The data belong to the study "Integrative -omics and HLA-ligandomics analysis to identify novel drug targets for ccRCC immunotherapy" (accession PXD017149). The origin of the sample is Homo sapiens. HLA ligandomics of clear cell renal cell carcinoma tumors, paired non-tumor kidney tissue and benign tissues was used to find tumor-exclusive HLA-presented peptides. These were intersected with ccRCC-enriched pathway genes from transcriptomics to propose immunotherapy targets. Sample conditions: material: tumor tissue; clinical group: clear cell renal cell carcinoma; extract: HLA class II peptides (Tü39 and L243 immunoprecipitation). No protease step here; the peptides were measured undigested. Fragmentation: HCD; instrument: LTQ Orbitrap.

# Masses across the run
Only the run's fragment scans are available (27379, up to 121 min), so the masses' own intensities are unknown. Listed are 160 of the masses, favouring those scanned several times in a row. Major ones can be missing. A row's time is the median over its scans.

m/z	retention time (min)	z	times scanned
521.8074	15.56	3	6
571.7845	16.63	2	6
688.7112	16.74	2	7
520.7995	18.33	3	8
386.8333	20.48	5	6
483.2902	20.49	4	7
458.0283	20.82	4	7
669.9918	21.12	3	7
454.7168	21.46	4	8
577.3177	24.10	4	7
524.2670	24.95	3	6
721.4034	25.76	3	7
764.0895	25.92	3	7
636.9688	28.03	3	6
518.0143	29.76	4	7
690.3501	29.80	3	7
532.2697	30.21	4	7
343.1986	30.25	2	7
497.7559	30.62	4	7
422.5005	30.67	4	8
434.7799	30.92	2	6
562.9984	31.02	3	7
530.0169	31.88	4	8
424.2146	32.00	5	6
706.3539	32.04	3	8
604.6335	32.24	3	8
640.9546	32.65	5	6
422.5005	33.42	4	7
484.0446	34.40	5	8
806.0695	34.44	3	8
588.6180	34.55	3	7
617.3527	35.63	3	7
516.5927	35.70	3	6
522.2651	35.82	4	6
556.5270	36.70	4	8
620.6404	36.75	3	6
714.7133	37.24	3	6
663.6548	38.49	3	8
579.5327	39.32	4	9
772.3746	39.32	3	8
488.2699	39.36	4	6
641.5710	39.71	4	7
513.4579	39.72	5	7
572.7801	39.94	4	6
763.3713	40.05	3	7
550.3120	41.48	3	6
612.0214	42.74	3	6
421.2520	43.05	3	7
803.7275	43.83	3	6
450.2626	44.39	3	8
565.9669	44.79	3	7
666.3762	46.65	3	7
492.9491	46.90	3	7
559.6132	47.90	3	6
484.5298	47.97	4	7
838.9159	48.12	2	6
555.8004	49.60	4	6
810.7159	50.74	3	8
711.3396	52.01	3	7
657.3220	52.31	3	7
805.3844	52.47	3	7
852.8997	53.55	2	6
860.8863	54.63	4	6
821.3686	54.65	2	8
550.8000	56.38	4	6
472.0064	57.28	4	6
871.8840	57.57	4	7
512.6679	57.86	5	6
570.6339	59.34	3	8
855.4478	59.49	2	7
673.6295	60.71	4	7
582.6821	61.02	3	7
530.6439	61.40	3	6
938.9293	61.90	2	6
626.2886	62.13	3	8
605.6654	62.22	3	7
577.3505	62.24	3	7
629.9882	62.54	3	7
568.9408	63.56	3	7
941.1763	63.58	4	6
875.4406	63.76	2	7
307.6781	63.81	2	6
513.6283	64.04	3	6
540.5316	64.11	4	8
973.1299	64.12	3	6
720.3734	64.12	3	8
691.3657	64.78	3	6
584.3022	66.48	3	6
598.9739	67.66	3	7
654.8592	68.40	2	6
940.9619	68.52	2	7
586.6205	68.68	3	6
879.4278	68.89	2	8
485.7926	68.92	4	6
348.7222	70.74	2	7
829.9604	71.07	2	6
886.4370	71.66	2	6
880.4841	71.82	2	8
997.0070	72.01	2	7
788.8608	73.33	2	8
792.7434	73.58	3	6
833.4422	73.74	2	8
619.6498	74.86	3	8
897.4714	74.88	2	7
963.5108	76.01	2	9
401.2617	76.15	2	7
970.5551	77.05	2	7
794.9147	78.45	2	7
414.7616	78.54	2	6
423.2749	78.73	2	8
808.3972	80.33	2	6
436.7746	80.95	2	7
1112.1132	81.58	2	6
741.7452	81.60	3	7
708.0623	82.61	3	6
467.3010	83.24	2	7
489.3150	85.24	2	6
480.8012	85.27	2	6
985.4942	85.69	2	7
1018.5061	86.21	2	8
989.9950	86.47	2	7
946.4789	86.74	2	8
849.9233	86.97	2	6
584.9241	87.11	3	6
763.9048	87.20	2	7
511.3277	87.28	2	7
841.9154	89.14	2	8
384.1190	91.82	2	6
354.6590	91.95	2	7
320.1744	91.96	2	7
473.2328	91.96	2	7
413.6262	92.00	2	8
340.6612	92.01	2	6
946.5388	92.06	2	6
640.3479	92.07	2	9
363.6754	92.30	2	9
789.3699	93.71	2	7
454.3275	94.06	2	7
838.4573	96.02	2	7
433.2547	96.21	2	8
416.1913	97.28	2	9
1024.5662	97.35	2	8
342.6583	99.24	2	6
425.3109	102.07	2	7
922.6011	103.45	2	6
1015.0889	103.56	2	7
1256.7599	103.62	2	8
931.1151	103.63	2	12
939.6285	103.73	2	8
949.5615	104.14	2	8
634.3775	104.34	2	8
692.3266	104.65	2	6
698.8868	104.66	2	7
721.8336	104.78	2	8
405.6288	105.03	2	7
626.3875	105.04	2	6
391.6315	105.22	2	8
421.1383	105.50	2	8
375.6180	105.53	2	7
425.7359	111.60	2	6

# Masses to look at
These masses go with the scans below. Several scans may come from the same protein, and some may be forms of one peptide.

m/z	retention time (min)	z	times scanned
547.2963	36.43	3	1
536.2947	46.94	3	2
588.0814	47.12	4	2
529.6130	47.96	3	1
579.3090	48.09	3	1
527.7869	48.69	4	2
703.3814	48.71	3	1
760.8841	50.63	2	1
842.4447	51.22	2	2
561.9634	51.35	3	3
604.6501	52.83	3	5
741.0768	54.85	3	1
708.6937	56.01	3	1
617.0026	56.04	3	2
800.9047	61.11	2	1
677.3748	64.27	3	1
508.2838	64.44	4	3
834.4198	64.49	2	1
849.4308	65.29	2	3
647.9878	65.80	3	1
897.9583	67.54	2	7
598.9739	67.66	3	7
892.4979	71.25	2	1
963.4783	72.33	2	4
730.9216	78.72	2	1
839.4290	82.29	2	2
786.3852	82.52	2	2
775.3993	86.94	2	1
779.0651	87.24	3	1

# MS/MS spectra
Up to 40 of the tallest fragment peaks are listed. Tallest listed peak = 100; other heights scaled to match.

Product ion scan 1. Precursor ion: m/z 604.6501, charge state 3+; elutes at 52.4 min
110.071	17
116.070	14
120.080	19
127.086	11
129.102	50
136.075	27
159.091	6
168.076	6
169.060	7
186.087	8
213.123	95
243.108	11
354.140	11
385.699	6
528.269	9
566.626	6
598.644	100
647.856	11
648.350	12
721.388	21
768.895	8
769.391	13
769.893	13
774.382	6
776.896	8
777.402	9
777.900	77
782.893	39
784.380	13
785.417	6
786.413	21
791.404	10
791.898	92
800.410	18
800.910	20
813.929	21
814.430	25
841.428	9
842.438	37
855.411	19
Call: QGGQFLRAVAQRCPSPP (0.99)
Peaks accounted for:
| m/z | ion |
|---|---|
| 116.070 | y(1) |
| 213.123 | y(2) |
| 784.380 | y(7) |
| 855.411 | y(8) |
| 647.856 | y(12)(2+) |
| 721.388 | y(13)(2+) |
| 785.417 | y(14)(2+) |
| 813.929 | y(15)(2+) |
| 842.438 | y(16)(2+) |
| 186.087 | b(2) |
| 243.108 | b(3) |
| 800.410 | b(15)(2+) |
| 168.076 | b(2)-H2O |
| 169.060 | b(2)-NH3 |
| 354.140 | b(4)-NH3 |
| 385.699 | b(7)-NH3(2+) |
| 841.428 | b(8)-NH3 |
| 648.350 | b(12)-NH3(2+) |
| 791.404 | b(15)-H2O(2+) |
| 791.898 | b(15)-NH3(2+) |
| 598.644 | prec-H2O(3+) |
| 120.080 | F immonium |
| 800.910 | b(15)(2+) 13C |
| 814.430 | y(15)(2+) 13C |

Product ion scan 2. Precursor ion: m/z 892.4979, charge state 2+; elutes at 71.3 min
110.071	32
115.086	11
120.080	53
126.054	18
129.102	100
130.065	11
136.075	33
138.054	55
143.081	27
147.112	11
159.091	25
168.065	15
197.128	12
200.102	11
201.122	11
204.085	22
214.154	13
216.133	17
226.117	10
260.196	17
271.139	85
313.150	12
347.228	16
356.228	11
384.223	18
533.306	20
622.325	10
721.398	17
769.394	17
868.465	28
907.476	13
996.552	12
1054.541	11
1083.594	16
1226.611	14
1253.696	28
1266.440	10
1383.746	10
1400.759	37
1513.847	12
Call: AAQIFGLSNHLVWSKL (0.99)
Peaks accounted for:
| m/z | ion |
|---|---|
| 260.196 | y(2) |
| 347.228 | y(3) |
| 533.306 | y(4) |
| 996.552 | y(8) |
| 1083.594 | y(9) |
| 1253.696 | y(11) |
| 1400.759 | y(12) |
| 1513.847 | y(13) |
| 143.081 | b(2) |
| 271.139 | b(3) |
| 384.223 | b(4) |
| 1383.746 | y(12)-NH3 |
| 115.086 | a(2) |
| 356.228 | a(4) |
| 200.102 | int. AQ |
| 201.122 | int. LS |
| 216.133 | int. SK |
| 110.071 | H immonium |
| 120.080 | F immonium |
| 159.091 | W immonium |

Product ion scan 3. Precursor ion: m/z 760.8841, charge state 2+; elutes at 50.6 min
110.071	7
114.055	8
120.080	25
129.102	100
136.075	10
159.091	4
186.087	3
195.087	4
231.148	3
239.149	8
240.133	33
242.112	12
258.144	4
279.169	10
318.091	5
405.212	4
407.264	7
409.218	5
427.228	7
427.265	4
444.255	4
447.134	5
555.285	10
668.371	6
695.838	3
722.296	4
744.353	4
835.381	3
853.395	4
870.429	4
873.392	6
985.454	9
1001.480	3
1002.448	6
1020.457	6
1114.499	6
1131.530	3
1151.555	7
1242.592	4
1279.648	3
Call: [Acetyl]-AQKGQLSDDEKFL (0.99)
Peaks accounted for:
| m/z | ion |
|---|---|
| 279.169 | y(2) |
| 407.264 | y(3) |
| 853.395 | y(7) |
| 1151.555 | y(10) |
| 1279.648 | y(11) |
| 114.055 | b(1) |
| 242.112 | b(2) |
| 427.228 | b(4) |
| 555.285 | b(5) |
| 668.371 | b(6) |
| 870.429 | b(8) |
| 985.454 | b(9) |
| 1114.499 | b(10) |
| 1242.592 | b(11) |
| 835.381 | y(7)-H2O |
| 695.838 | y(12)-NH3(2+) |
| 409.218 | b(4)-H2O |
| 318.091 | int. SDD |
| 405.212 | int. EKF |
| 427.265 | int. KGQL |
| 447.134 | int. SDDE |
| 120.080 | F immonium |

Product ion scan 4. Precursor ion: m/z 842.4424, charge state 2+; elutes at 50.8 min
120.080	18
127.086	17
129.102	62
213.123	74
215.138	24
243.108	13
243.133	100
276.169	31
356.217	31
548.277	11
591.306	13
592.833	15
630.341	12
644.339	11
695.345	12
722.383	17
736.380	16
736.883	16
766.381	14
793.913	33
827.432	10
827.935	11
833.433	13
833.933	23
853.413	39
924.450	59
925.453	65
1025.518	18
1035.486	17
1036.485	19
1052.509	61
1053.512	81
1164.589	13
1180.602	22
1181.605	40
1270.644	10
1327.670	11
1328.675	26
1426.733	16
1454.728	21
Call: GGQFLRAVAQRCPSPP (0.90)
Peaks accounted for:
| m/z | ion |
|---|---|
| 213.123 | y(2) |
| 1025.518 | y(10) |
| 591.306 | y(11)(2+) |
| 243.108 | b(3) |
| 592.833 | b(11)(2+) |
| 644.339 | b(12)(2+) |
| 736.380 | b(14)(2+) |
| 1164.589 | y(11)-NH3 |
| 1270.644 | b(12)-NH3 |
| 1454.728 | b(14)-NH3 |
| 833.433 | prec-H2O(2+) |
| 120.080 | F immonium |
| 736.883 | b(14)(2+) 13C |
| 833.933 | prec-H2O(2+) 13C |
Further peaks fit a co-eluting peptide: LEIFKQASAFSRASQ/2 at m/z 841.94, with b(2) 243.133, b(3) 356.217, y(5) 548.277, y(6) 695.345, y(7) 766.381, y(8) 853.413, y(9) 924.450, y(10) 1052.509, y(11) 1180.602, y(12) 1327.670

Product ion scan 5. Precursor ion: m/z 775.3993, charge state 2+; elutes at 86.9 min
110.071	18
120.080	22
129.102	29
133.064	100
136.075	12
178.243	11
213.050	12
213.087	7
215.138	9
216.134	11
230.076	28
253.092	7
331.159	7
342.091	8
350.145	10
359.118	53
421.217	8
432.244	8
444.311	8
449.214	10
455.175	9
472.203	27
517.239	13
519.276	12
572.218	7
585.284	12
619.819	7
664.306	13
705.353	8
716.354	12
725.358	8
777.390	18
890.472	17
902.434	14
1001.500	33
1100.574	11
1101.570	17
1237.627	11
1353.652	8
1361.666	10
Call: DNEILIFWSKDIG (0.99)
Peaks accounted for:
| m/z | ion |
|---|---|
| 432.244 | y(4) |
| 519.276 | y(5) |
| 705.353 | y(6) |
| 230.076 | b(2) |
| 359.118 | b(3) |
| 472.203 | b(4) |
| 585.284 | b(5) |
| 1361.666 | b(11) |
| 213.050 | b(2)-NH3 |
| 342.091 | b(3)-NH3 |
| 455.175 | b(4)-NH3 |
| 331.159 | int. SKD |
| 517.239 | int. WSKD |
| 120.080 | F immonium |

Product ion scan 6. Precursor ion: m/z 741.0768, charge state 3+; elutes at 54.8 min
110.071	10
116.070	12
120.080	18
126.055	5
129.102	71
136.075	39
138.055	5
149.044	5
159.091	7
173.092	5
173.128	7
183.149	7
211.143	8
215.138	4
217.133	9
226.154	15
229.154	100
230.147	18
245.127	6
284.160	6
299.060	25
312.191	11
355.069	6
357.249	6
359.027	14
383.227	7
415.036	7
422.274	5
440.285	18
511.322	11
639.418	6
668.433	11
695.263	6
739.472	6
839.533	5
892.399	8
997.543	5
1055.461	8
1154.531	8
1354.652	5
Call: FPKESDTSYVSLKAPLTKPL (0.90)
Peaks accounted for:
| m/z | ion |
|---|---|
| 229.154 | y(2) |
| 357.249 | y(3) |
| 668.433 | y(6) |
| 739.472 | y(7) |
| 245.127 | b(2) |
| 892.399 | b(8) |
| 1055.461 | b(9) |
| 1154.531 | b(10) |
| 1354.652 | b(12) |
| 211.143 | y(2)-H2O |
| 440.285 | y(4)-H2O |
| 217.133 | a(2) |
| 215.138 | int. LT |
| 226.154 | int. PK |
| 230.147 | int. TK |
| 312.191 | int. PLT |
| 383.227 | int. APLT |
| 120.080 | F immonium |
| 136.075 | Y immonium |

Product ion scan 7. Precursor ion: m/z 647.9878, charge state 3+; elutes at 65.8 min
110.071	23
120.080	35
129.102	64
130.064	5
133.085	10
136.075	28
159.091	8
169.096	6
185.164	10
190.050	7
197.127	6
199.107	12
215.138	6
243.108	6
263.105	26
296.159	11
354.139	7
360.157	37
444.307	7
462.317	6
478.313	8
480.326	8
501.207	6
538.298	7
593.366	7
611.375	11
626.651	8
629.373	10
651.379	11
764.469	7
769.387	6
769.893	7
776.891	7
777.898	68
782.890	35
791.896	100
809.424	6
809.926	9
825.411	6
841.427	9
Call: [Gln->pyro-Glu]-QGGQFLRAVAQRCPSPPM[Oxidation] (0.90)
Peaks accounted for:
| m/z | ion |
|---|---|
| 263.105 | y(2) |
| 360.157 | y(3) |
| 354.139 | b(4) |
| 501.207 | b(5) |
| 841.427 | b(8) |
| 791.896 | b(15)(2+) |
| 199.107 | y(2)-CH4SO |
| 296.159 | y(3)-CH4SO |
| 782.890 | b(15)-H2O(2+) |
| 626.651 | prec-CH4SO(3+) |
| 243.108 | int. GGQ |
| 120.080 | F immonium |

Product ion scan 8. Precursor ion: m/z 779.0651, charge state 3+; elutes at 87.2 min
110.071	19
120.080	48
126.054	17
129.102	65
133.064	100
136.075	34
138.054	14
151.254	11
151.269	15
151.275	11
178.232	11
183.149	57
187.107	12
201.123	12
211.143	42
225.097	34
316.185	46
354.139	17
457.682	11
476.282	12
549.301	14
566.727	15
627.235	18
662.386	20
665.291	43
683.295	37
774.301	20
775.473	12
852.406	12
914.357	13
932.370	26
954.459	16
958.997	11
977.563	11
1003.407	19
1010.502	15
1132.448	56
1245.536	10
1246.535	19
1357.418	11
Call: SHESADFSAAELISVSKFLPIS (0.90)
Peaks accounted for:
| m/z | ion |
|---|---|
| 316.185 | y(3) |
| 977.563 | y(9) |
| 225.097 | b(2) |
| 354.139 | b(3) |
| 627.235 | b(6) |
| 774.301 | b(7) |
| 932.370 | b(9) |
| 1003.407 | b(10) |
| 1132.448 | b(11) |
| 566.727 | b(11)(2+) |
| 1245.536 | b(12) |
| 1010.502 | b(19)(2+) |
| 201.123 | y(2)-H2O |
| 914.357 | b(9)-H2O |
| 457.682 | b(9)-H2O(2+) |
| 476.282 | int. SKFL |
| 110.071 | H immonium |
| 120.080 | F immonium |

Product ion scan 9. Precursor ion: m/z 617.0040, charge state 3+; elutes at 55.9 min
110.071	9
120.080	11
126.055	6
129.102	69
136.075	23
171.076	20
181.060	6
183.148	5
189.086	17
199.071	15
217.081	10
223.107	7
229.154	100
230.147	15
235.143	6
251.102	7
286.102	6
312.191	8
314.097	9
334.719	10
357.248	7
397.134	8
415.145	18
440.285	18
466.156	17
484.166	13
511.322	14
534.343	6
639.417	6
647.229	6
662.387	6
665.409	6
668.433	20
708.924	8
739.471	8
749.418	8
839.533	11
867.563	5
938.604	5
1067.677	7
Against scan 6, this peptide measures about 372.22 Da lighter. Recurring here: that scan's y(2), y(3), y(6) and y(7).
Call: ESDTSYVSLKAPLTKPL (0.99)
Peaks accounted for:
| m/z | ion |
|---|---|
| 229.154 | y(2) |
| 357.248 | y(3) |
| 668.433 | y(6) |
| 334.719 | y(6)(2+) |
| 739.471 | y(7) |
| 867.563 | y(8) |
| 1067.677 | y(10) |
| 534.343 | y(10)(2+) |
| 665.409 | y(12)(2+) |
| 708.924 | y(13)(2+) |
| 217.081 | b(2) |
| 440.285 | y(4)-H2O |
| 199.071 | b(2)-H2O |
| 314.097 | b(3)-H2O |
| 415.145 | b(4)-H2O |
| 189.086 | a(2) |
| 223.107 | int. SY-CO |
| 230.147 | int. TK |
| 251.102 | int. SY |
| 312.191 | int. PLT |
| 136.075 | Y immonium |

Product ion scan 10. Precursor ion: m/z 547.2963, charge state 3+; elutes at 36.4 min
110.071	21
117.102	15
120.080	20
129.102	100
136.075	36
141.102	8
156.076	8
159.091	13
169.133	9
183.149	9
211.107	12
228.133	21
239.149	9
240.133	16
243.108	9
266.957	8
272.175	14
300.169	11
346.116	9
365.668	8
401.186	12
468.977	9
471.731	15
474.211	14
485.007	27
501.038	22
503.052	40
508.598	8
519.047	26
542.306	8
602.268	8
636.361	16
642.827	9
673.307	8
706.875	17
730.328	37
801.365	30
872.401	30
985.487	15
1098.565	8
Call: VQKWLLAAGAQKCHS (0.99)
Peaks accounted for:
| m/z | ion |
|---|---|
| 243.108 | y(2) |
| 346.116 | y(3) |
| 474.211 | y(4) |
| 602.268 | y(5) |
| 673.307 | y(6) |
| 730.328 | y(7) |
| 365.668 | y(7)(2+) |
| 801.365 | y(8) |
| 401.186 | y(8)(2+) |
| 872.401 | y(9) |
| 985.487 | y(10) |
| 1098.565 | y(11) |
| 642.827 | y(12)(2+) |
| 706.875 | y(13)(2+) |
| 228.133 | b(2) |
| 542.306 | b(4) |
| 211.107 | b(2)-NH3 |
| 272.175 | int. WL-CO |
| 300.169 | int. WL |
| 110.071 | H immonium |
| 159.091 | W immonium |

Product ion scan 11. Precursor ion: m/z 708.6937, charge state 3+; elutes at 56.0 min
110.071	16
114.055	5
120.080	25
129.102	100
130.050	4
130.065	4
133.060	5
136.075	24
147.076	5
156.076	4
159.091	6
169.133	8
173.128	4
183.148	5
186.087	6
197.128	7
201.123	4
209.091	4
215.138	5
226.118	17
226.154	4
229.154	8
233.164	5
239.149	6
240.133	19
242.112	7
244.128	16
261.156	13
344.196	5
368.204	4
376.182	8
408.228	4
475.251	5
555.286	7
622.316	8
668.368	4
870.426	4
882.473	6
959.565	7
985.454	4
Relative to scan 3, the neutral mass is about 603.31 Da heavier. Recurring here: that scan's b(1), b(2), b(5), b(6), b(8) and b(9). Shifted by that mass: scan 3's y(2) to 882.473 (y(7) here).
Call: [Acetyl]-AQKGQLSDDEKFLFVDKN (0.99)
Peaks accounted for:
| m/z | ion |
|---|---|
| 133.060 | y(1) |
| 261.156 | y(2) |
| 376.182 | y(3) |
| 475.251 | y(4) |
| 622.316 | y(5) |
| 368.204 | y(6)(2+) |
| 882.473 | y(7) |
| 114.055 | b(1) |
| 242.112 | b(2) |
| 555.286 | b(5) |
| 668.368 | b(6) |
| 870.426 | b(8) |
| 985.454 | b(9) |
| 244.128 | y(2)-NH3 |
| 408.228 | int. FLF |
| 120.080 | F immonium |

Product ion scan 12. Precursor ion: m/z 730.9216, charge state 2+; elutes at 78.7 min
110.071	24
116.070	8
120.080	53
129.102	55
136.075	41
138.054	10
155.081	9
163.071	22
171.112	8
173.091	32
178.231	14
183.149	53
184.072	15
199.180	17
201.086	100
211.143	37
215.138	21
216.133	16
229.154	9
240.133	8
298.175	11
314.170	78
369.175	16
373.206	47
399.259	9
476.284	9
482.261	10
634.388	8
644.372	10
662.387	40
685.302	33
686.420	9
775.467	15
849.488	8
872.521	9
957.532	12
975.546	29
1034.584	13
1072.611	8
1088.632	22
Call: AELISVSKFLPISG (0.90)
Peaks accounted for:
| m/z | ion |
|---|---|
| 163.071 | y(2) |
| 373.206 | y(4) |
| 1034.584 | y(10) |
| 201.086 | b(2) |
| 314.170 | b(3) |
| 975.546 | b(9) |
| 1088.632 | b(10) |
| 957.532 | b(9)-H2O |
| 173.091 | a(2) |
| 183.149 | int. LP-CO |
| 211.143 | int. LP |
| 216.133 | int. SK |
| 298.175 | int. PIS |
| 476.284 | int. SKFL |
| 120.080 | F immonium |

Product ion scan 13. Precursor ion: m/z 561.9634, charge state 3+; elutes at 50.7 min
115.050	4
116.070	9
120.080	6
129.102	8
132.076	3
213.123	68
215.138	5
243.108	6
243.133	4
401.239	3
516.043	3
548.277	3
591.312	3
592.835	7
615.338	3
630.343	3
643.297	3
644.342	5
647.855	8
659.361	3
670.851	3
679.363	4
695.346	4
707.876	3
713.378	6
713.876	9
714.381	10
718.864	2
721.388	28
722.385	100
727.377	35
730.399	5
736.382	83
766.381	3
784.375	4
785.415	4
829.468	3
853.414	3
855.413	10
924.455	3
The same neutral mass as scan 4, in a different charge state and at about the same time. The peaks in common include scan 4's b(3), b(11)(2+), b(12)(2+), b(14)(2+), y(2) and y(11)(2+).
Call: GGQFLRAVAQRCPSPP (0.99)
Peaks accounted for:
| m/z | ion |
|---|---|
| 116.070 | y(1) |
| 213.123 | y(2) |
| 784.375 | y(7) |
| 855.413 | y(8) |
| 591.312 | y(11)(2+) |
| 647.855 | y(12)(2+) |
| 721.388 | y(13)(2+) |
| 785.415 | y(14)(2+) |
| 115.050 | b(2) |
| 243.108 | b(3) |
| 659.361 | b(6) |
| 730.399 | b(7) |
| 829.468 | b(8) |
| 592.835 | b(11)(2+) |
| 644.342 | b(12)(2+) |
| 736.382 | b(14)(2+) |
| 713.378 | b(7)-NH3 |
| 727.377 | b(14)-H2O(2+) |
| 120.080 | F immonium |
Further peaks fit a co-eluting peptide: LEIFKQASAFSRASQ/3 at m/z 561.63, with b(2) 243.133, y(5) 548.277, y(6) 695.346, y(7) 766.381, y(8) 853.414, y(9) 924.455

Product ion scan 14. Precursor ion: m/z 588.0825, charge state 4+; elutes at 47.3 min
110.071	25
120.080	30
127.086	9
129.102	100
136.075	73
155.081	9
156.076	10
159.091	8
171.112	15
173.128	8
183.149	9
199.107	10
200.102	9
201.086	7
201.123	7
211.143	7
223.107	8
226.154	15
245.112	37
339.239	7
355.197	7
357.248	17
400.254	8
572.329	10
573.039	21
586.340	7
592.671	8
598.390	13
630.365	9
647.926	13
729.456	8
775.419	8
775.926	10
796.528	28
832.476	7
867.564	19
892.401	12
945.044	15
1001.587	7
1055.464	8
Relative to scan 6, this peptide measures about 128.09 Da heavier. The peaks in common include that scan's b(8) and b(9). Moved by the same mass: scan 6's y(2) to 357.248 (y(3) here), y(6) to 796.528 (y(7) here), y(7) to 867.564 (y(8) here).
Call: FPKESDTSYVSLKAPLTKPLK (0.90)
Peaks accounted for:
| m/z | ion |
|---|---|
| 357.248 | y(3) |
| 796.528 | y(7) |
| 867.564 | y(8) |
| 598.390 | y(11)(2+) |
| 647.926 | y(12)(2+) |
| 729.456 | y(13)(2+) |
| 892.401 | b(8) |
| 1055.464 | b(9) |
| 129.102 | y(1)-H2O |
| 339.239 | y(3)-H2O |
| 355.197 | int. PKE |
| 400.254 | int. SLKA |
| 120.080 | F immonium |
| 136.075 | Y immonium |

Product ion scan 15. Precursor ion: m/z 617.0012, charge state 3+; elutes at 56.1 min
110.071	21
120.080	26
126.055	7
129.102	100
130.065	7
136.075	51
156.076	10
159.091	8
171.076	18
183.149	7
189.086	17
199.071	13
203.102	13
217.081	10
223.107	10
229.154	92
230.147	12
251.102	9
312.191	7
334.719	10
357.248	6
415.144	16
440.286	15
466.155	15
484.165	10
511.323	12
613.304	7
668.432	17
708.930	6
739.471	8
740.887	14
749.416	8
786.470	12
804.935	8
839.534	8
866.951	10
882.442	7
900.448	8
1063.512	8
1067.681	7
The same precursor as scan 9 and at about the same time. Recurring here: scan 9's b(2), y(2), y(3), y(6), y(6)(2+), y(7), y(10) and y(13)(2+).
Call: ESDTSYVSLKAPLTKPL (0.90)
Peaks accounted for:
| m/z | ion |
|---|---|
| 229.154 | y(2) |
| 357.248 | y(3) |
| 668.432 | y(6) |
| 334.719 | y(6)(2+) |
| 739.471 | y(7) |
| 1067.681 | y(10) |
| 708.930 | y(13)(2+) |
| 217.081 | b(2) |
| 440.286 | y(4)-H2O |
| 199.071 | b(2)-H2O |
| 415.144 | b(4)-H2O |
| 189.086 | a(2) |
| 223.107 | int. SY-CO |
| 230.147 | int. TK |
| 251.102 | int. SY |
| 312.191 | int. PLT |
| 136.075 | Y immonium |

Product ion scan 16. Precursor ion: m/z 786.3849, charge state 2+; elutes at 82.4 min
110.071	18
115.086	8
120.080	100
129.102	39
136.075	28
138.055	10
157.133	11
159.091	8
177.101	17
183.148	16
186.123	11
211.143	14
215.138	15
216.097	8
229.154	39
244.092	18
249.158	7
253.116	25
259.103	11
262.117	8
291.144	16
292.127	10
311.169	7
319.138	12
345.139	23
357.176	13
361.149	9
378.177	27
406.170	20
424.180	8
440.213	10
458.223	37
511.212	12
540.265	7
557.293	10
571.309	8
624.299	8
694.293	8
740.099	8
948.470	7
Call: ITNEIVDYISGGGFS (0.99)
Peaks accounted for:
| m/z | ion |
|---|---|
| 253.116 | y(2) |
| 424.180 | y(5) |
| 511.212 | y(6) |
| 624.299 | y(7) |
| 215.138 | b(2) |
| 458.223 | b(4) |
| 571.309 | b(5) |
| 948.470 | b(8) |
| 292.127 | y(3)-H2O |
| 406.170 | y(5)-H2O |
| 311.169 | b(3)-H2O |
| 440.213 | b(4)-H2O |
| 216.097 | int. TN |
| 244.092 | int. NE |
| 259.103 | int. SGGG |
| 262.117 | int. GGF |
| 319.138 | int. GGGF |
| 345.139 | int. TNE |
| 357.176 | int. NEI |
| 120.080 | F immonium |
| 136.075 | Y immonium |

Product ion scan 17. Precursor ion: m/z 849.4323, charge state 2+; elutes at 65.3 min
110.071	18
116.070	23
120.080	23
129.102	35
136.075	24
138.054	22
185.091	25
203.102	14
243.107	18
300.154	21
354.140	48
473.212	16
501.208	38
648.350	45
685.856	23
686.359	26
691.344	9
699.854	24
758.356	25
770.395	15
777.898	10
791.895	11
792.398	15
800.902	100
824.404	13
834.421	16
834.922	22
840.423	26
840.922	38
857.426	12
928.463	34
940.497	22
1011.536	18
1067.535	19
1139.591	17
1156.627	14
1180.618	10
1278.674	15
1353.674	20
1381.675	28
Against scan 7, the neutral mass is about 244.09 Da lighter. Shared peaks include that scan's b(4), b(5) and b(15)(2+). Moved by the same mass: scan 7's y(3) to 116.070 (y(1) here).
Call: [Gln->pyro-Glu]-QGGQFLRAVAQRCPSP (0.99)
Peaks accounted for:
| m/z | ion |
|---|---|
| 116.070 | y(1) |
| 203.102 | y(2) |
| 300.154 | y(3) |
| 758.356 | y(7) |
| 857.426 | y(8) |
| 928.463 | y(9) |
| 354.140 | b(4) |
| 501.208 | b(5) |
| 770.395 | b(7) |
| 940.497 | b(9) |
| 1011.536 | b(10) |
| 1139.591 | b(11) |
| 648.350 | b(12)(2+) |
| 699.854 | b(13)(2+) |
| 791.895 | b(15)(2+) |
| 185.091 | y(2)-H2O |
| 1067.535 | y(10)-NH3 |
| 1180.618 | y(11)-NH3 |
| 824.404 | b(8)-NH3 |
| 1278.674 | b(12)-NH3 |
| 1381.675 | b(13)-NH3 |
| 691.344 | b(13)-NH3(2+) |
| 473.212 | a(5) |
| 840.423 | prec-H2O(2+) |
| 840.922 | prec-NH3(2+) |
| 243.107 | int. GGQ |
| 120.080 | F immonium |
| 792.398 | b(15)(2+) 13C |

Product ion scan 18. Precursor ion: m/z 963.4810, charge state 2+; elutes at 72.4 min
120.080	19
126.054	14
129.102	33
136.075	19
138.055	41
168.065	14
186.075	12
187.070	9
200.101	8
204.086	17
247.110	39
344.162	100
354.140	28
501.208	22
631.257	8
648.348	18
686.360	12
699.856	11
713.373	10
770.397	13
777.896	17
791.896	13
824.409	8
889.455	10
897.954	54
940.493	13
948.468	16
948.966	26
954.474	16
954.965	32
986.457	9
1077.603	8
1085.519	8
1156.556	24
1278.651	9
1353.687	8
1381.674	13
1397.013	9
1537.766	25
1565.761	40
Against scan 7, the neutral mass is about 15.99 Da lighter. Shared peaks include that scan's b(4), b(5) and b(15)(2+). Moved by the same mass: scan 7's y(2) to 247.110, y(3) to 344.162.
Call: [Gln->pyro-Glu]-QGGQFLRAVAQRCPSPPM (0.99)
Peaks accounted for:
| m/z | ion |
|---|---|
| 247.110 | y(2) |
| 344.162 | y(3) |
| 631.257 | y(6) |
| 986.457 | y(9) |
| 1085.519 | y(10) |
| 1156.556 | y(11) |
| 713.373 | y(13)(2+) |
| 354.140 | b(4) |
| 501.208 | b(5) |
| 770.397 | b(7) |
| 940.493 | b(9) |
| 648.348 | b(12)(2+) |
| 699.856 | b(13)(2+) |
| 791.896 | b(15)(2+) |
| 777.896 | y(14)-H2O(2+) |
| 824.409 | b(8)-NH3 |
| 1381.674 | b(13)-NH3 |
| 1565.761 | b(15)-NH3 |
| 954.474 | prec-H2O(2+) |
| 954.965 | prec-NH3(2+) |
| 200.101 | int. AQ |
| 120.080 | F immonium |

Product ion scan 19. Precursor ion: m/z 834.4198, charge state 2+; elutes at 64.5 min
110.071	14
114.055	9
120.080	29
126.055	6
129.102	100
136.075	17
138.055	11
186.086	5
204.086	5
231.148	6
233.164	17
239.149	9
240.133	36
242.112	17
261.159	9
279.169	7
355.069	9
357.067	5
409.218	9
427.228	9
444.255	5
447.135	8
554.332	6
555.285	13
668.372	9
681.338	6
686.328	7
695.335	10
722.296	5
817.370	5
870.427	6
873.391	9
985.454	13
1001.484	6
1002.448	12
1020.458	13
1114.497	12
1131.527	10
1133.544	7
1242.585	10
Against scan 3, the neutral mass is about 147.07 Da heavier. Recurring here: that scan's b(2), b(4), b(5), b(6), b(8), b(9), b(10) and b(11). Moved by the same mass: that scan's y(3) to 554.332 (y(4) here).
Call: [Acetyl]-AQKGQLSDDEKFLF (0.99)
Peaks accounted for:
| m/z | ion |
|---|---|
| 279.169 | y(2) |
| 554.332 | y(4) |
| 114.055 | b(1) |
| 242.112 | b(2) |
| 427.228 | b(4) |
| 555.285 | b(5) |
| 668.372 | b(6) |
| 870.427 | b(8) |
| 985.454 | b(9) |
| 1114.497 | b(10) |
| 1242.585 | b(11) |
| 695.335 | b(12)(2+) |
| 261.159 | y(2)-H2O |
| 409.218 | b(4)-H2O |
| 686.328 | b(12)-H2O(2+) |
| 447.135 | int. SDDE |
| 120.080 | F immonium |

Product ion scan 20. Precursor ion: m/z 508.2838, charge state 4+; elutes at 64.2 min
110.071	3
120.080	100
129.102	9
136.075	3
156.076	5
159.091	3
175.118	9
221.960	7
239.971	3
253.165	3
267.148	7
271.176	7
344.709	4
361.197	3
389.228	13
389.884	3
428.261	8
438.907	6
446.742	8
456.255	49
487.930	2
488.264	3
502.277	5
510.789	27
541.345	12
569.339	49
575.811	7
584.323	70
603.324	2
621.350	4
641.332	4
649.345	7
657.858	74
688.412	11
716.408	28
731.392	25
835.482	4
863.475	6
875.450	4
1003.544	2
Call: IRGEIFFFKDRFIWR (0.99)
Peaks accounted for:
| m/z | ion |
|---|---|
| 175.118 | y(1) |
| 361.197 | y(2) |
| 621.350 | y(4) |
| 389.228 | y(5)(2+) |
| 446.742 | y(6)(2+) |
| 510.789 | y(7)(2+) |
| 584.323 | y(8)(2+) |
| 389.884 | y(8)(3+) |
| 657.858 | y(9)(2+) |
| 438.907 | y(9)(3+) |
| 731.392 | y(10)(2+) |
| 487.930 | y(10)(3+) |
| 456.255 | b(4) |
| 569.339 | b(5) |
| 716.408 | b(6) |
| 863.475 | b(7) |
| 875.450 | y(6)-NH3 |
| 1003.544 | y(7)-NH3 |
| 502.277 | y(7)-NH3(2+) |
| 575.811 | y(8)-NH3(2+) |
| 649.345 | y(9)-NH3(2+) |
| 253.165 | b(2)-NH3 |
| 428.261 | a(4) |
| 541.345 | a(5) |
| 688.412 | a(6) |
| 835.482 | a(7) |
| 120.080 | F immonium |
| 159.091 | W immonium |
| 488.264 | y(10)(3+) 13C |

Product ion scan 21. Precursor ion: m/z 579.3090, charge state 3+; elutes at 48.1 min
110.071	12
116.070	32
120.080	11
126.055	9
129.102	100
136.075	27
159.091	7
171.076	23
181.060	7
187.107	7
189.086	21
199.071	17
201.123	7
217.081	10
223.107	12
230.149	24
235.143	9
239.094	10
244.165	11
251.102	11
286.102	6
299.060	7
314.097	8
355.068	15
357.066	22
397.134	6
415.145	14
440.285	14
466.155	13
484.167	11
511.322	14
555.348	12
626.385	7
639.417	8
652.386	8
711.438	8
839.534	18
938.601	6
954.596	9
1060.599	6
Against scan 15, the neutral mass is about 113.08 Da lighter. Recurring here: scan 15's b(2). Moved by the same mass, divided by the ion's charge: scan 15's y(3) to 244.165 (y(2) here), y(6) to 555.348 (y(5) here), y(7) to 626.385 (y(6) here), y(10) to 954.596 (y(9) here), y(13)(2+) to 652.386 (y(12)(2+) here).
Call: ESDTSYVSLKAPLTKP (0.90)
Peaks accounted for:
| m/z | ion |
|---|---|
| 116.070 | y(1) |
| 244.165 | y(2) |
| 555.348 | y(5) |
| 626.385 | y(6) |
| 954.596 | y(9) |
| 652.386 | y(12)(2+) |
| 217.081 | b(2) |
| 440.285 | y(4)-H2O |
| 199.071 | b(2)-H2O |
| 314.097 | b(3)-H2O |
| 415.145 | b(4)-H2O |
| 189.086 | a(2) |
| 136.075 | Y immonium |

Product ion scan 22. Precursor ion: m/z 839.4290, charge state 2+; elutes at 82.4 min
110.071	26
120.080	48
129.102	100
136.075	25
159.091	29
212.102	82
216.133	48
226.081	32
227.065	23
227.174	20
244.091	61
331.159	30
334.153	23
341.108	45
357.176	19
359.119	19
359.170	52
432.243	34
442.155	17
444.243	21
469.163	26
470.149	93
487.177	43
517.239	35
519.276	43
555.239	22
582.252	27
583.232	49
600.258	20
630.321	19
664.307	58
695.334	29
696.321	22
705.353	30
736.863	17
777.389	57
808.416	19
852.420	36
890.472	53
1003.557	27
Compared with scan 5, this peptide measures about 128.06 Da heavier. The peaks in common include that scan's y(4), y(5) and y(6). Moved by the same mass: scan 5's b(3) to 487.177 (b(4) here), b(4) to 600.258 (b(5) here).
Call: QDNEILIFWSKDIG (0.99)
Peaks accounted for:
| m/z | ion |
|---|---|
| 432.243 | y(4) |
| 519.276 | y(5) |
| 705.353 | y(6) |
| 852.420 | y(7) |
| 244.091 | b(2) |
| 487.177 | b(4) |
| 600.258 | b(5) |
| 226.081 | b(2)-H2O |
| 227.065 | b(2)-NH3 |
| 341.108 | b(3)-NH3 |
| 469.163 | b(4)-H2O |
| 470.149 | b(4)-NH3 |
| 582.252 | b(5)-H2O |
| 583.232 | b(5)-NH3 |
| 695.334 | b(6)-H2O |
| 696.321 | b(6)-NH3 |
| 808.416 | b(7)-H2O |
| 216.133 | int. SK |
| 227.174 | int. IL |
| 331.159 | int. SKD |
| 334.153 | int. FW |
| 357.176 | int. NEI |
| 359.119 | int. DNE |
| 444.243 | int. SKDI |
| 517.239 | int. WSKD |
| 120.080 | F immonium |
| 159.091 | W immonium |

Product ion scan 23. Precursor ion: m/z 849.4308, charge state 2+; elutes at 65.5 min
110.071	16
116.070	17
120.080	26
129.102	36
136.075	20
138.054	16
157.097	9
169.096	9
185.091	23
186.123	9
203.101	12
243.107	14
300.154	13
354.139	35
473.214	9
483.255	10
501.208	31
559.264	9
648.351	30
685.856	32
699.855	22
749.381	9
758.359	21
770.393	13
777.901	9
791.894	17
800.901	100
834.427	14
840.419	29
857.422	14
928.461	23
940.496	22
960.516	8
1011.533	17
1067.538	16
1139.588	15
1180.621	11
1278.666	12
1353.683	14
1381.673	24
Same precursor as scan 17 and at about the same time. Shared peaks include scan 17's b(13)(2+), b(15)(2+), y(1), y(2), y(3), y(7), y(8) and y(9).
Call: [Gln->pyro-Glu]-QGGQFLRAVAQRCPSP (0.99)
Peaks accounted for:
| m/z | ion |
|---|---|
| 116.070 | y(1) |
| 203.101 | y(2) |
| 300.154 | y(3) |
| 559.264 | y(5) |
| 758.359 | y(7) |
| 857.422 | y(8) |
| 928.461 | y(9) |
| 354.139 | b(4) |
| 501.208 | b(5) |
| 770.393 | b(7) |
| 940.496 | b(9) |
| 1011.533 | b(10) |
| 1139.588 | b(11) |
| 648.351 | b(12)(2+) |
| 699.855 | b(13)(2+) |
| 791.894 | b(15)(2+) |
| 185.091 | y(2)-H2O |
| 1067.538 | y(10)-NH3 |
| 1180.621 | y(11)-NH3 |
| 1278.666 | b(12)-NH3 |
| 1381.673 | b(13)-NH3 |
| 473.214 | a(5) |
| 840.419 | prec-H2O(2+) |
| 243.107 | int. GGQ |
| 120.080 | F immonium |

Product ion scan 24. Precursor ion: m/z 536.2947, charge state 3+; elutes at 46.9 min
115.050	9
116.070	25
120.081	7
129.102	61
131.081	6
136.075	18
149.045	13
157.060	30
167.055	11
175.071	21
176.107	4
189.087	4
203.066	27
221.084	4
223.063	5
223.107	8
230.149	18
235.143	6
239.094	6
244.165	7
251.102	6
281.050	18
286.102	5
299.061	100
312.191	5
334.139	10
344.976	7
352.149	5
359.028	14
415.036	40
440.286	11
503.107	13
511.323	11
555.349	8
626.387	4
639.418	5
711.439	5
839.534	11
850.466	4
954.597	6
Compared with scan 21, the neutral mass is about 129.04 Da lighter. Recurring here: that scan's y(1), y(2), y(5), y(6) and y(9).
Call: SDTSYVSLKAPLTKP (0.90)
Peaks accounted for:
| m/z | ion |
|---|---|
| 116.070 | y(1) |
| 244.165 | y(2) |
| 555.349 | y(5) |
| 626.387 | y(6) |
| 954.597 | y(9) |
| 203.066 | b(2) |
| 440.286 | y(4)-H2O |
| 286.102 | b(3)-H2O |
| 175.071 | a(2) |
| 312.191 | int. PLT |
| 334.139 | int. TSY-H2O |
| 352.149 | int. TSY |
| 136.075 | Y immonium |

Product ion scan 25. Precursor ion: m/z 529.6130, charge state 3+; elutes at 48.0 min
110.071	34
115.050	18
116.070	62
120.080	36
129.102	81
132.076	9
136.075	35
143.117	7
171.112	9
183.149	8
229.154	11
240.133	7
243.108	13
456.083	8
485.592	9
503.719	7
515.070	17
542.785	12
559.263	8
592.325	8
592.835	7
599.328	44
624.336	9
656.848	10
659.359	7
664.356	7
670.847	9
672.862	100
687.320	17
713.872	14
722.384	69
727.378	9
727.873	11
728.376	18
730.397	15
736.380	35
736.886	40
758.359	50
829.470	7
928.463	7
Against scan 13, this peptide measures about 97.05 Da lighter. Shared peaks include that scan's b(2), b(3), b(6), b(7), b(8), b(11)(2+), b(14)(2+) and y(1). Moved by the same mass, divided by the ion's charge: that scan's y(7) to 687.320 (y(6) here), y(8) to 758.359 (y(7) here), y(11)(2+) to 542.785 (y(10)(2+) here), y(12)(2+) to 599.328 (y(11)(2+) here), y(13)(2+) to 672.862 (y(12)(2+) here).
Call: GGQFLRAVAQRCPSP (0.99)
Peaks accounted for:
| m/z | ion |
|---|---|
| 116.070 | y(1) |
| 559.263 | y(5) |
| 687.320 | y(6) |
| 758.359 | y(7) |
| 928.463 | y(9) |
| 542.785 | y(10)(2+) |
| 599.328 | y(11)(2+) |
| 672.862 | y(12)(2+) |
| 736.886 | y(13)(2+) |
| 115.050 | b(2) |
| 243.108 | b(3) |
| 659.359 | b(6) |
| 730.397 | b(7) |
| 829.470 | b(8) |
| 592.835 | b(11)(2+) |
| 736.380 | b(14)(2+) |
| 728.376 | y(13)-NH3(2+) |
| 727.378 | b(14)-H2O(2+) |
| 727.873 | b(14)-NH3(2+) |
| 143.117 | int. AV-CO |
| 171.112 | int. AV |
| 120.080 | F immonium |

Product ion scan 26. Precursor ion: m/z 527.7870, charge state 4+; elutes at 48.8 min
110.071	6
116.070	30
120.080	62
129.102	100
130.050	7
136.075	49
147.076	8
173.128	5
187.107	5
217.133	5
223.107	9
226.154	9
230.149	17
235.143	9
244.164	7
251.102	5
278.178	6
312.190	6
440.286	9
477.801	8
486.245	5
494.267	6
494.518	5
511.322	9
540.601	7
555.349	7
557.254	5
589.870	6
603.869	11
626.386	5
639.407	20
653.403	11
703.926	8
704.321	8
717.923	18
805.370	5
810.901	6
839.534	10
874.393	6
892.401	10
Relative to scan 6, this peptide measures about 113.09 Da lighter. Recurring here: that scan's b(8). Moved by the same mass: that scan's y(3) to 244.164 (y(2) here), y(6) to 555.349 (y(5) here), y(7) to 626.386 (y(6) here).
Call: FPKESDTSYVSLKAPLTKP (0.90)
Peaks accounted for:
| m/z | ion |
|---|---|
| 116.070 | y(1) |
| 244.164 | y(2) |
| 555.349 | y(5) |
| 278.178 | y(5)(2+) |
| 626.386 | y(6) |
| 477.801 | y(9)(2+) |
| 704.321 | b(6) |
| 805.370 | b(7) |
| 892.401 | b(8) |
| 226.154 | y(2)-H2O |
| 440.286 | y(4)-H2O |
| 874.393 | b(8)-H2O |
| 217.133 | a(2) |
| 187.107 | int. VS |
| 223.107 | int. SY-CO |
| 230.149 | int. TK |
| 251.102 | int. SY |
| 312.190 | int. PLT |
| 557.254 | int. PKESD |
| 120.080 | F immonium |
| 136.075 | Y immonium |

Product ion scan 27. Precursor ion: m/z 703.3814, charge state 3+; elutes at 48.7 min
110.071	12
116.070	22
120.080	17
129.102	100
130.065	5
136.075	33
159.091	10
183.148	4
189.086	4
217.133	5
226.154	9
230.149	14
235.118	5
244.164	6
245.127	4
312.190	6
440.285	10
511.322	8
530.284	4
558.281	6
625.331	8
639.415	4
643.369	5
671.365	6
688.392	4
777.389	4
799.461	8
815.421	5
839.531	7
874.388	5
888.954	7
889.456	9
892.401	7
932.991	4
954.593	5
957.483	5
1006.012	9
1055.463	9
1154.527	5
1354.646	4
The same neutral mass as scan 26, in a different charge state and at about the same time. Shared peaks include that scan's b(8), y(1) and y(2).
Call: FPKESDTSYVSLKAPLTKP (0.90)
Peaks accounted for:
| m/z | ion |
|---|---|
| 116.070 | y(1) |
| 244.164 | y(2) |
| 954.593 | y(9) |
| 245.127 | b(2) |
| 892.401 | b(8) |
| 1055.463 | b(9) |
| 1154.527 | b(10) |
| 1354.646 | b(12) |
| 777.389 | b(14)(2+) |
| 932.991 | b(17)(2+) |
| 226.154 | y(2)-H2O |
| 440.285 | y(4)-H2O |
| 874.388 | b(8)-H2O |
| 217.133 | a(2) |
| 312.190 | int. PLT |
| 120.080 | F immonium |
| 136.075 | Y immonium |

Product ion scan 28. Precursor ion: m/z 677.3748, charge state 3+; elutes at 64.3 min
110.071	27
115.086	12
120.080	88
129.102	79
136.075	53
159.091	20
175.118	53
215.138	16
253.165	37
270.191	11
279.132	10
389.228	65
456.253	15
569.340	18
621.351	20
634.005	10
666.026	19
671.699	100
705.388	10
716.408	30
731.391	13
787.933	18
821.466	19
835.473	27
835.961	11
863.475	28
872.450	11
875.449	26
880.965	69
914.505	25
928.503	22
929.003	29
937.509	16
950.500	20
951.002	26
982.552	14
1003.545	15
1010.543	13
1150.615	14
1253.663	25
Same neutral mass as scan 20, in a different charge state and at about the same time. Shared peaks include scan 20's b(4), b(5), b(6), b(7), y(1), y(4), y(5)(2+) and y(10)(2+).
Call: IRGEIFFFKDRFIWR (0.99)
Peaks accounted for:
| m/z | ion |
|---|---|
| 175.118 | y(1) |
| 621.351 | y(4) |
| 389.228 | y(5)(2+) |
| 731.391 | y(10)(2+) |
| 787.933 | y(11)(2+) |
| 880.965 | y(13)(2+) |
| 270.191 | b(2) |
| 456.253 | b(4) |
| 569.340 | b(5) |
| 716.408 | b(6) |
| 863.475 | b(7) |
| 1010.543 | b(8) |
| 1253.663 | b(10) |
| 705.388 | b(11)(2+) |
| 928.503 | b(14)(2+) |
| 875.449 | y(6)-NH3 |
| 1003.545 | y(7)-NH3 |
| 1150.615 | y(8)-NH3 |
| 872.450 | y(13)-NH3(2+) |
| 950.500 | y(14)-NH3(2+) |
| 253.165 | b(2)-NH3 |
| 982.552 | a(8) |
| 671.699 | prec-NH3(3+) |
| 120.080 | F immonium |
| 159.091 | W immonium |
| 929.003 | b(14)(2+) 13C |
| 951.002 | y(14)-NH3(2+) 13C |

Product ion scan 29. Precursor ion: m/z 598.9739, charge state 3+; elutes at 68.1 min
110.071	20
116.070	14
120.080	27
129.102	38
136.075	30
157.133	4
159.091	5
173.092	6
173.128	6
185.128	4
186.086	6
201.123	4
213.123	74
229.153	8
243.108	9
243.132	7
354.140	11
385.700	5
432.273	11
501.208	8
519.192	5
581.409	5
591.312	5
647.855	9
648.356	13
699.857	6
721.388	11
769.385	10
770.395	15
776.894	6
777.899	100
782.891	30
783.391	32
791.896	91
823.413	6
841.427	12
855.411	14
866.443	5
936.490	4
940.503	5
Against scan 1, the neutral mass is about 17.03 Da lighter. Shared peaks include scan 1's y(1), y(2), y(8), y(12)(2+) and y(13)(2+). Shifted by that mass, divided by the ion's charge: that scan's b(15)(2+) to 791.896.
Call: [Gln->pyro-Glu]-QGGQFLRAVAQRCPSPP (0.99)
Peaks accounted for:
| m/z | ion |
|---|---|
| 116.070 | y(1) |
| 213.123 | y(2) |
| 855.411 | y(8) |
| 591.312 | y(11)(2+) |
| 647.855 | y(12)(2+) |
| 721.388 | y(13)(2+) |
| 354.140 | b(4) |
| 501.208 | b(5) |
| 770.395 | b(7) |
| 385.700 | b(7)(2+) |
| 841.427 | b(8) |
| 940.503 | b(9) |
| 648.356 | b(12)(2+) |
| 699.857 | b(13)(2+) |
| 791.896 | b(15)(2+) |
| 823.413 | b(8)-H2O |
| 782.891 | b(15)-H2O(2+) |
| 186.086 | int. GQ |
| 243.108 | int. GGQ |
| 120.080 | F immonium |
| 783.391 | b(15)-H2O(2+) 13C |

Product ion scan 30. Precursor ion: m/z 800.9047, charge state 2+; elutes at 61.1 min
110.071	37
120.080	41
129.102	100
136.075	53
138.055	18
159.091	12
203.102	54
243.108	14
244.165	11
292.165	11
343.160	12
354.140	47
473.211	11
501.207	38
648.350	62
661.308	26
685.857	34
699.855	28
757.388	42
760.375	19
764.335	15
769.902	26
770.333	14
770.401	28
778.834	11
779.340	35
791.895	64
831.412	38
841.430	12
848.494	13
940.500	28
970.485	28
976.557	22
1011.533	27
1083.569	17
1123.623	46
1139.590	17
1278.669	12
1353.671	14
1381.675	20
Relative to scan 23, this peptide measures about 97.05 Da lighter. Recurring here: scan 23's b(4), b(5), b(9), b(10), b(11), b(12)(2+) and b(13)(2+). Shifted by that mass: scan 23's y(3) to 203.102 (y(2) here), y(7) to 661.308 (y(6) here), y(8) to 760.375 (y(7) here), y(9) to 831.412 (y(8) here).
Call: [Gln->pyro-Glu]-QGGQFLRAVAQRCPS (0.99)
Peaks accounted for:
| m/z | ion |
|---|---|
| 203.102 | y(2) |
| 661.308 | y(6) |
| 760.375 | y(7) |
| 831.412 | y(8) |
| 354.140 | b(4) |
| 501.207 | b(5) |
| 841.430 | b(8) |
| 940.500 | b(9) |
| 1011.533 | b(10) |
| 1139.590 | b(11) |
| 648.350 | b(12)(2+) |
| 699.855 | b(13)(2+) |
| 970.485 | y(9)-NH3 |
| 1083.569 | y(10)-NH3 |
| 1278.669 | b(12)-NH3 |
| 1381.675 | b(13)-NH3 |
| 473.211 | a(5) |
| 791.895 | prec-H2O(2+) |
| 243.108 | int. GGQ |
| 120.080 | F immonium |

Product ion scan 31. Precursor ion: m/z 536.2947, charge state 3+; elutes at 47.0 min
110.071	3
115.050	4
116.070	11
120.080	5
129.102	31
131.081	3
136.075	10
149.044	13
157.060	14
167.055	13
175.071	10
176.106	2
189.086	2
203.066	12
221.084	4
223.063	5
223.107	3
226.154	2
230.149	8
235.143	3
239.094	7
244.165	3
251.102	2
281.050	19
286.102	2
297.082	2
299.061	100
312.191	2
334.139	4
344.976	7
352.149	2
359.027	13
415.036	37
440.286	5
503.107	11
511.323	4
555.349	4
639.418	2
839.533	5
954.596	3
Same precursor as scan 24 and at about the same time. Recurring here: scan 24's b(2), y(1), y(2), y(5) and y(9).
Call: SDTSYVSLKAPLTKP (0.90)
Peaks accounted for:
| m/z | ion |
|---|---|
| 116.070 | y(1) |
| 244.165 | y(2) |
| 555.349 | y(5) |
| 954.596 | y(9) |
| 203.066 | b(2) |
| 226.154 | y(2)-H2O |
| 440.286 | y(4)-H2O |
| 286.102 | b(3)-H2O |
| 175.071 | a(2) |
| 136.075 | Y immonium |

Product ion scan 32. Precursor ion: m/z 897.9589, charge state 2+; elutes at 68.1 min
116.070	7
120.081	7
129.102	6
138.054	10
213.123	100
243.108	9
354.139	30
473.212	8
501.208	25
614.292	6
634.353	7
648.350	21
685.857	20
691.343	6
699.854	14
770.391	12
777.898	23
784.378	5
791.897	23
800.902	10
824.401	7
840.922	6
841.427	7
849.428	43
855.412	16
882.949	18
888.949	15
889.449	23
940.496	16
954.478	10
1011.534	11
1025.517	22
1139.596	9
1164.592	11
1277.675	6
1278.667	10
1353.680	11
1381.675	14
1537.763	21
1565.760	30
Same neutral mass as scan 29, in a different charge state and at about the same time. The peaks in common include that scan's b(8), b(9), b(12)(2+), b(13)(2+), b(15)(2+), y(1), y(2) and y(8).
Call: [Gln->pyro-Glu]-QGGQFLRAVAQRCPSPP (0.99)
Peaks accounted for:
| m/z | ion |
|---|---|
| 116.070 | y(1) |
| 213.123 | y(2) |
| 784.378 | y(7) |
| 855.412 | y(8) |
| 954.478 | y(9) |
| 1025.517 | y(10) |
| 354.139 | b(4) |
| 501.208 | b(5) |
| 614.292 | b(6) |
| 770.391 | b(7) |
| 841.427 | b(8) |
| 940.496 | b(9) |
| 1011.534 | b(10) |
| 1139.596 | b(11) |
| 648.350 | b(12)(2+) |
| 699.854 | b(13)(2+) |
| 791.897 | b(15)(2+) |
| 1164.592 | y(11)-NH3 |
| 824.401 | b(8)-NH3 |
| 1277.675 | b(12)-H2O |
| 1278.667 | b(12)-NH3 |
| 1381.675 | b(13)-NH3 |
| 691.343 | b(13)-NH3(2+) |
| 1565.760 | b(15)-NH3 |
| 473.212 | a(5) |
| 888.949 | prec-H2O(2+) |
| 889.449 | prec-NH3(2+) |
| 243.108 | int. GGQ |
| 120.081 | F immonium |

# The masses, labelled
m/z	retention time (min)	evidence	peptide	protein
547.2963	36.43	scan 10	VQKWLLAAGAQKCHS	TPP1
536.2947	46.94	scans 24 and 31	SDTSYVSLKAPLTKP	CRP
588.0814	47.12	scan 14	FPKESDTSYVSLKAPLTKPLK	CRP
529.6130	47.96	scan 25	GGQFLRAVAQRCPSP	PPT1
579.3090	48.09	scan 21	ESDTSYVSLKAPLTKP	CRP
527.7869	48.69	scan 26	FPKESDTSYVSLKAPLTKP	CRP
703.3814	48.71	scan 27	FPKESDTSYVSLKAPLTKP	CRP
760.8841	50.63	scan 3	[Acetyl]-AQKGQLSDDEKFL	MYH11
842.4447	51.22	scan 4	GGQFLRAVAQRCPSPP	PPT1
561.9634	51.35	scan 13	GGQFLRAVAQRCPSPP	PPT1
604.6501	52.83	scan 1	QGGQFLRAVAQRCPSPP	PPT1
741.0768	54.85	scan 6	FPKESDTSYVSLKAPLTKPL	CRP
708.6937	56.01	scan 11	[Acetyl]-AQKGQLSDDEKFLFVDKN	MYH11
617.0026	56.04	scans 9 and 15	ESDTSYVSLKAPLTKPL	CRP
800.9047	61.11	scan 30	[Gln->pyro-Glu]-QGGQFLRAVAQRCPS	PPT1
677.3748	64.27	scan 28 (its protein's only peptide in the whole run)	IRGEIFFFKDRFIWR	MMP2 (rests on one peptide)
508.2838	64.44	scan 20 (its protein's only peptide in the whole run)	IRGEIFFFKDRFIWR	MMP2 (rests on one peptide)
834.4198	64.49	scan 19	[Acetyl]-AQKGQLSDDEKFLF	MYH11
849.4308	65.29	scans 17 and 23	[Gln->pyro-Glu]-QGGQFLRAVAQRCPSP	PPT1
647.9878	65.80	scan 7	[Gln->pyro-Glu]-QGGQFLRAVAQRCPSPPM[Oxidation]	PPT1
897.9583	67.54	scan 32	[Gln->pyro-Glu]-QGGQFLRAVAQRCPSPP	PPT1
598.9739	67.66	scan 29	[Gln->pyro-Glu]-QGGQFLRAVAQRCPSPP	PPT1
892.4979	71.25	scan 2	AAQIFGLSNHLVWSKL	PAICS
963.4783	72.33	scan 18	[Gln->pyro-Glu]-QGGQFLRAVAQRCPSPPM	PPT1
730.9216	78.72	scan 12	AELISVSKFLPISG	CD163
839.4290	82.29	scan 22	QDNEILIFWSKDIG	CRP
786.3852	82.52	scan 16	ITNEIVDYISGGGFS	TPP1
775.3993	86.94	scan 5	DNEILIFWSKDIG	CRP
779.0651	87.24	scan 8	SHESADFSAAELISVSKFLPIS	CD163

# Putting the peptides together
- Scans 1, 4, 7, 13, 17, 18, 23, 25, 29, 30 and 32: 6 peptides of Palmitoyl-protein thioesterase 1 (PPT1, P50897). These scans cover residues 116-133 of its 306 residues.
- Scans 3, 11 and 19: 3 peptides of Myosin-11 (MYH11, P35749). These scans cover residues 2-19 of its 1972 residues.
- Scans 5, 6, 9, 14, 15, 21, 22, 24, 26, 27 and 31: 8 peptides of C-reactive protein (CRP, P02741). These scans cover residues 29-49 and 77-90 of its 224 residues.
- Scans 8 and 12: 2 peptides of Scavenger receptor cysteine-rich type 1 protein M130 (CD163, Q86VB7). These scans cover residues 1117-1139 of its 1156 residues.
- Scans 10 and 16: 2 peptides of Tripeptidyl-peptidase 1 (TPP1, O14773). These scans cover residues 99-113 and 399-413 of its 563 residues.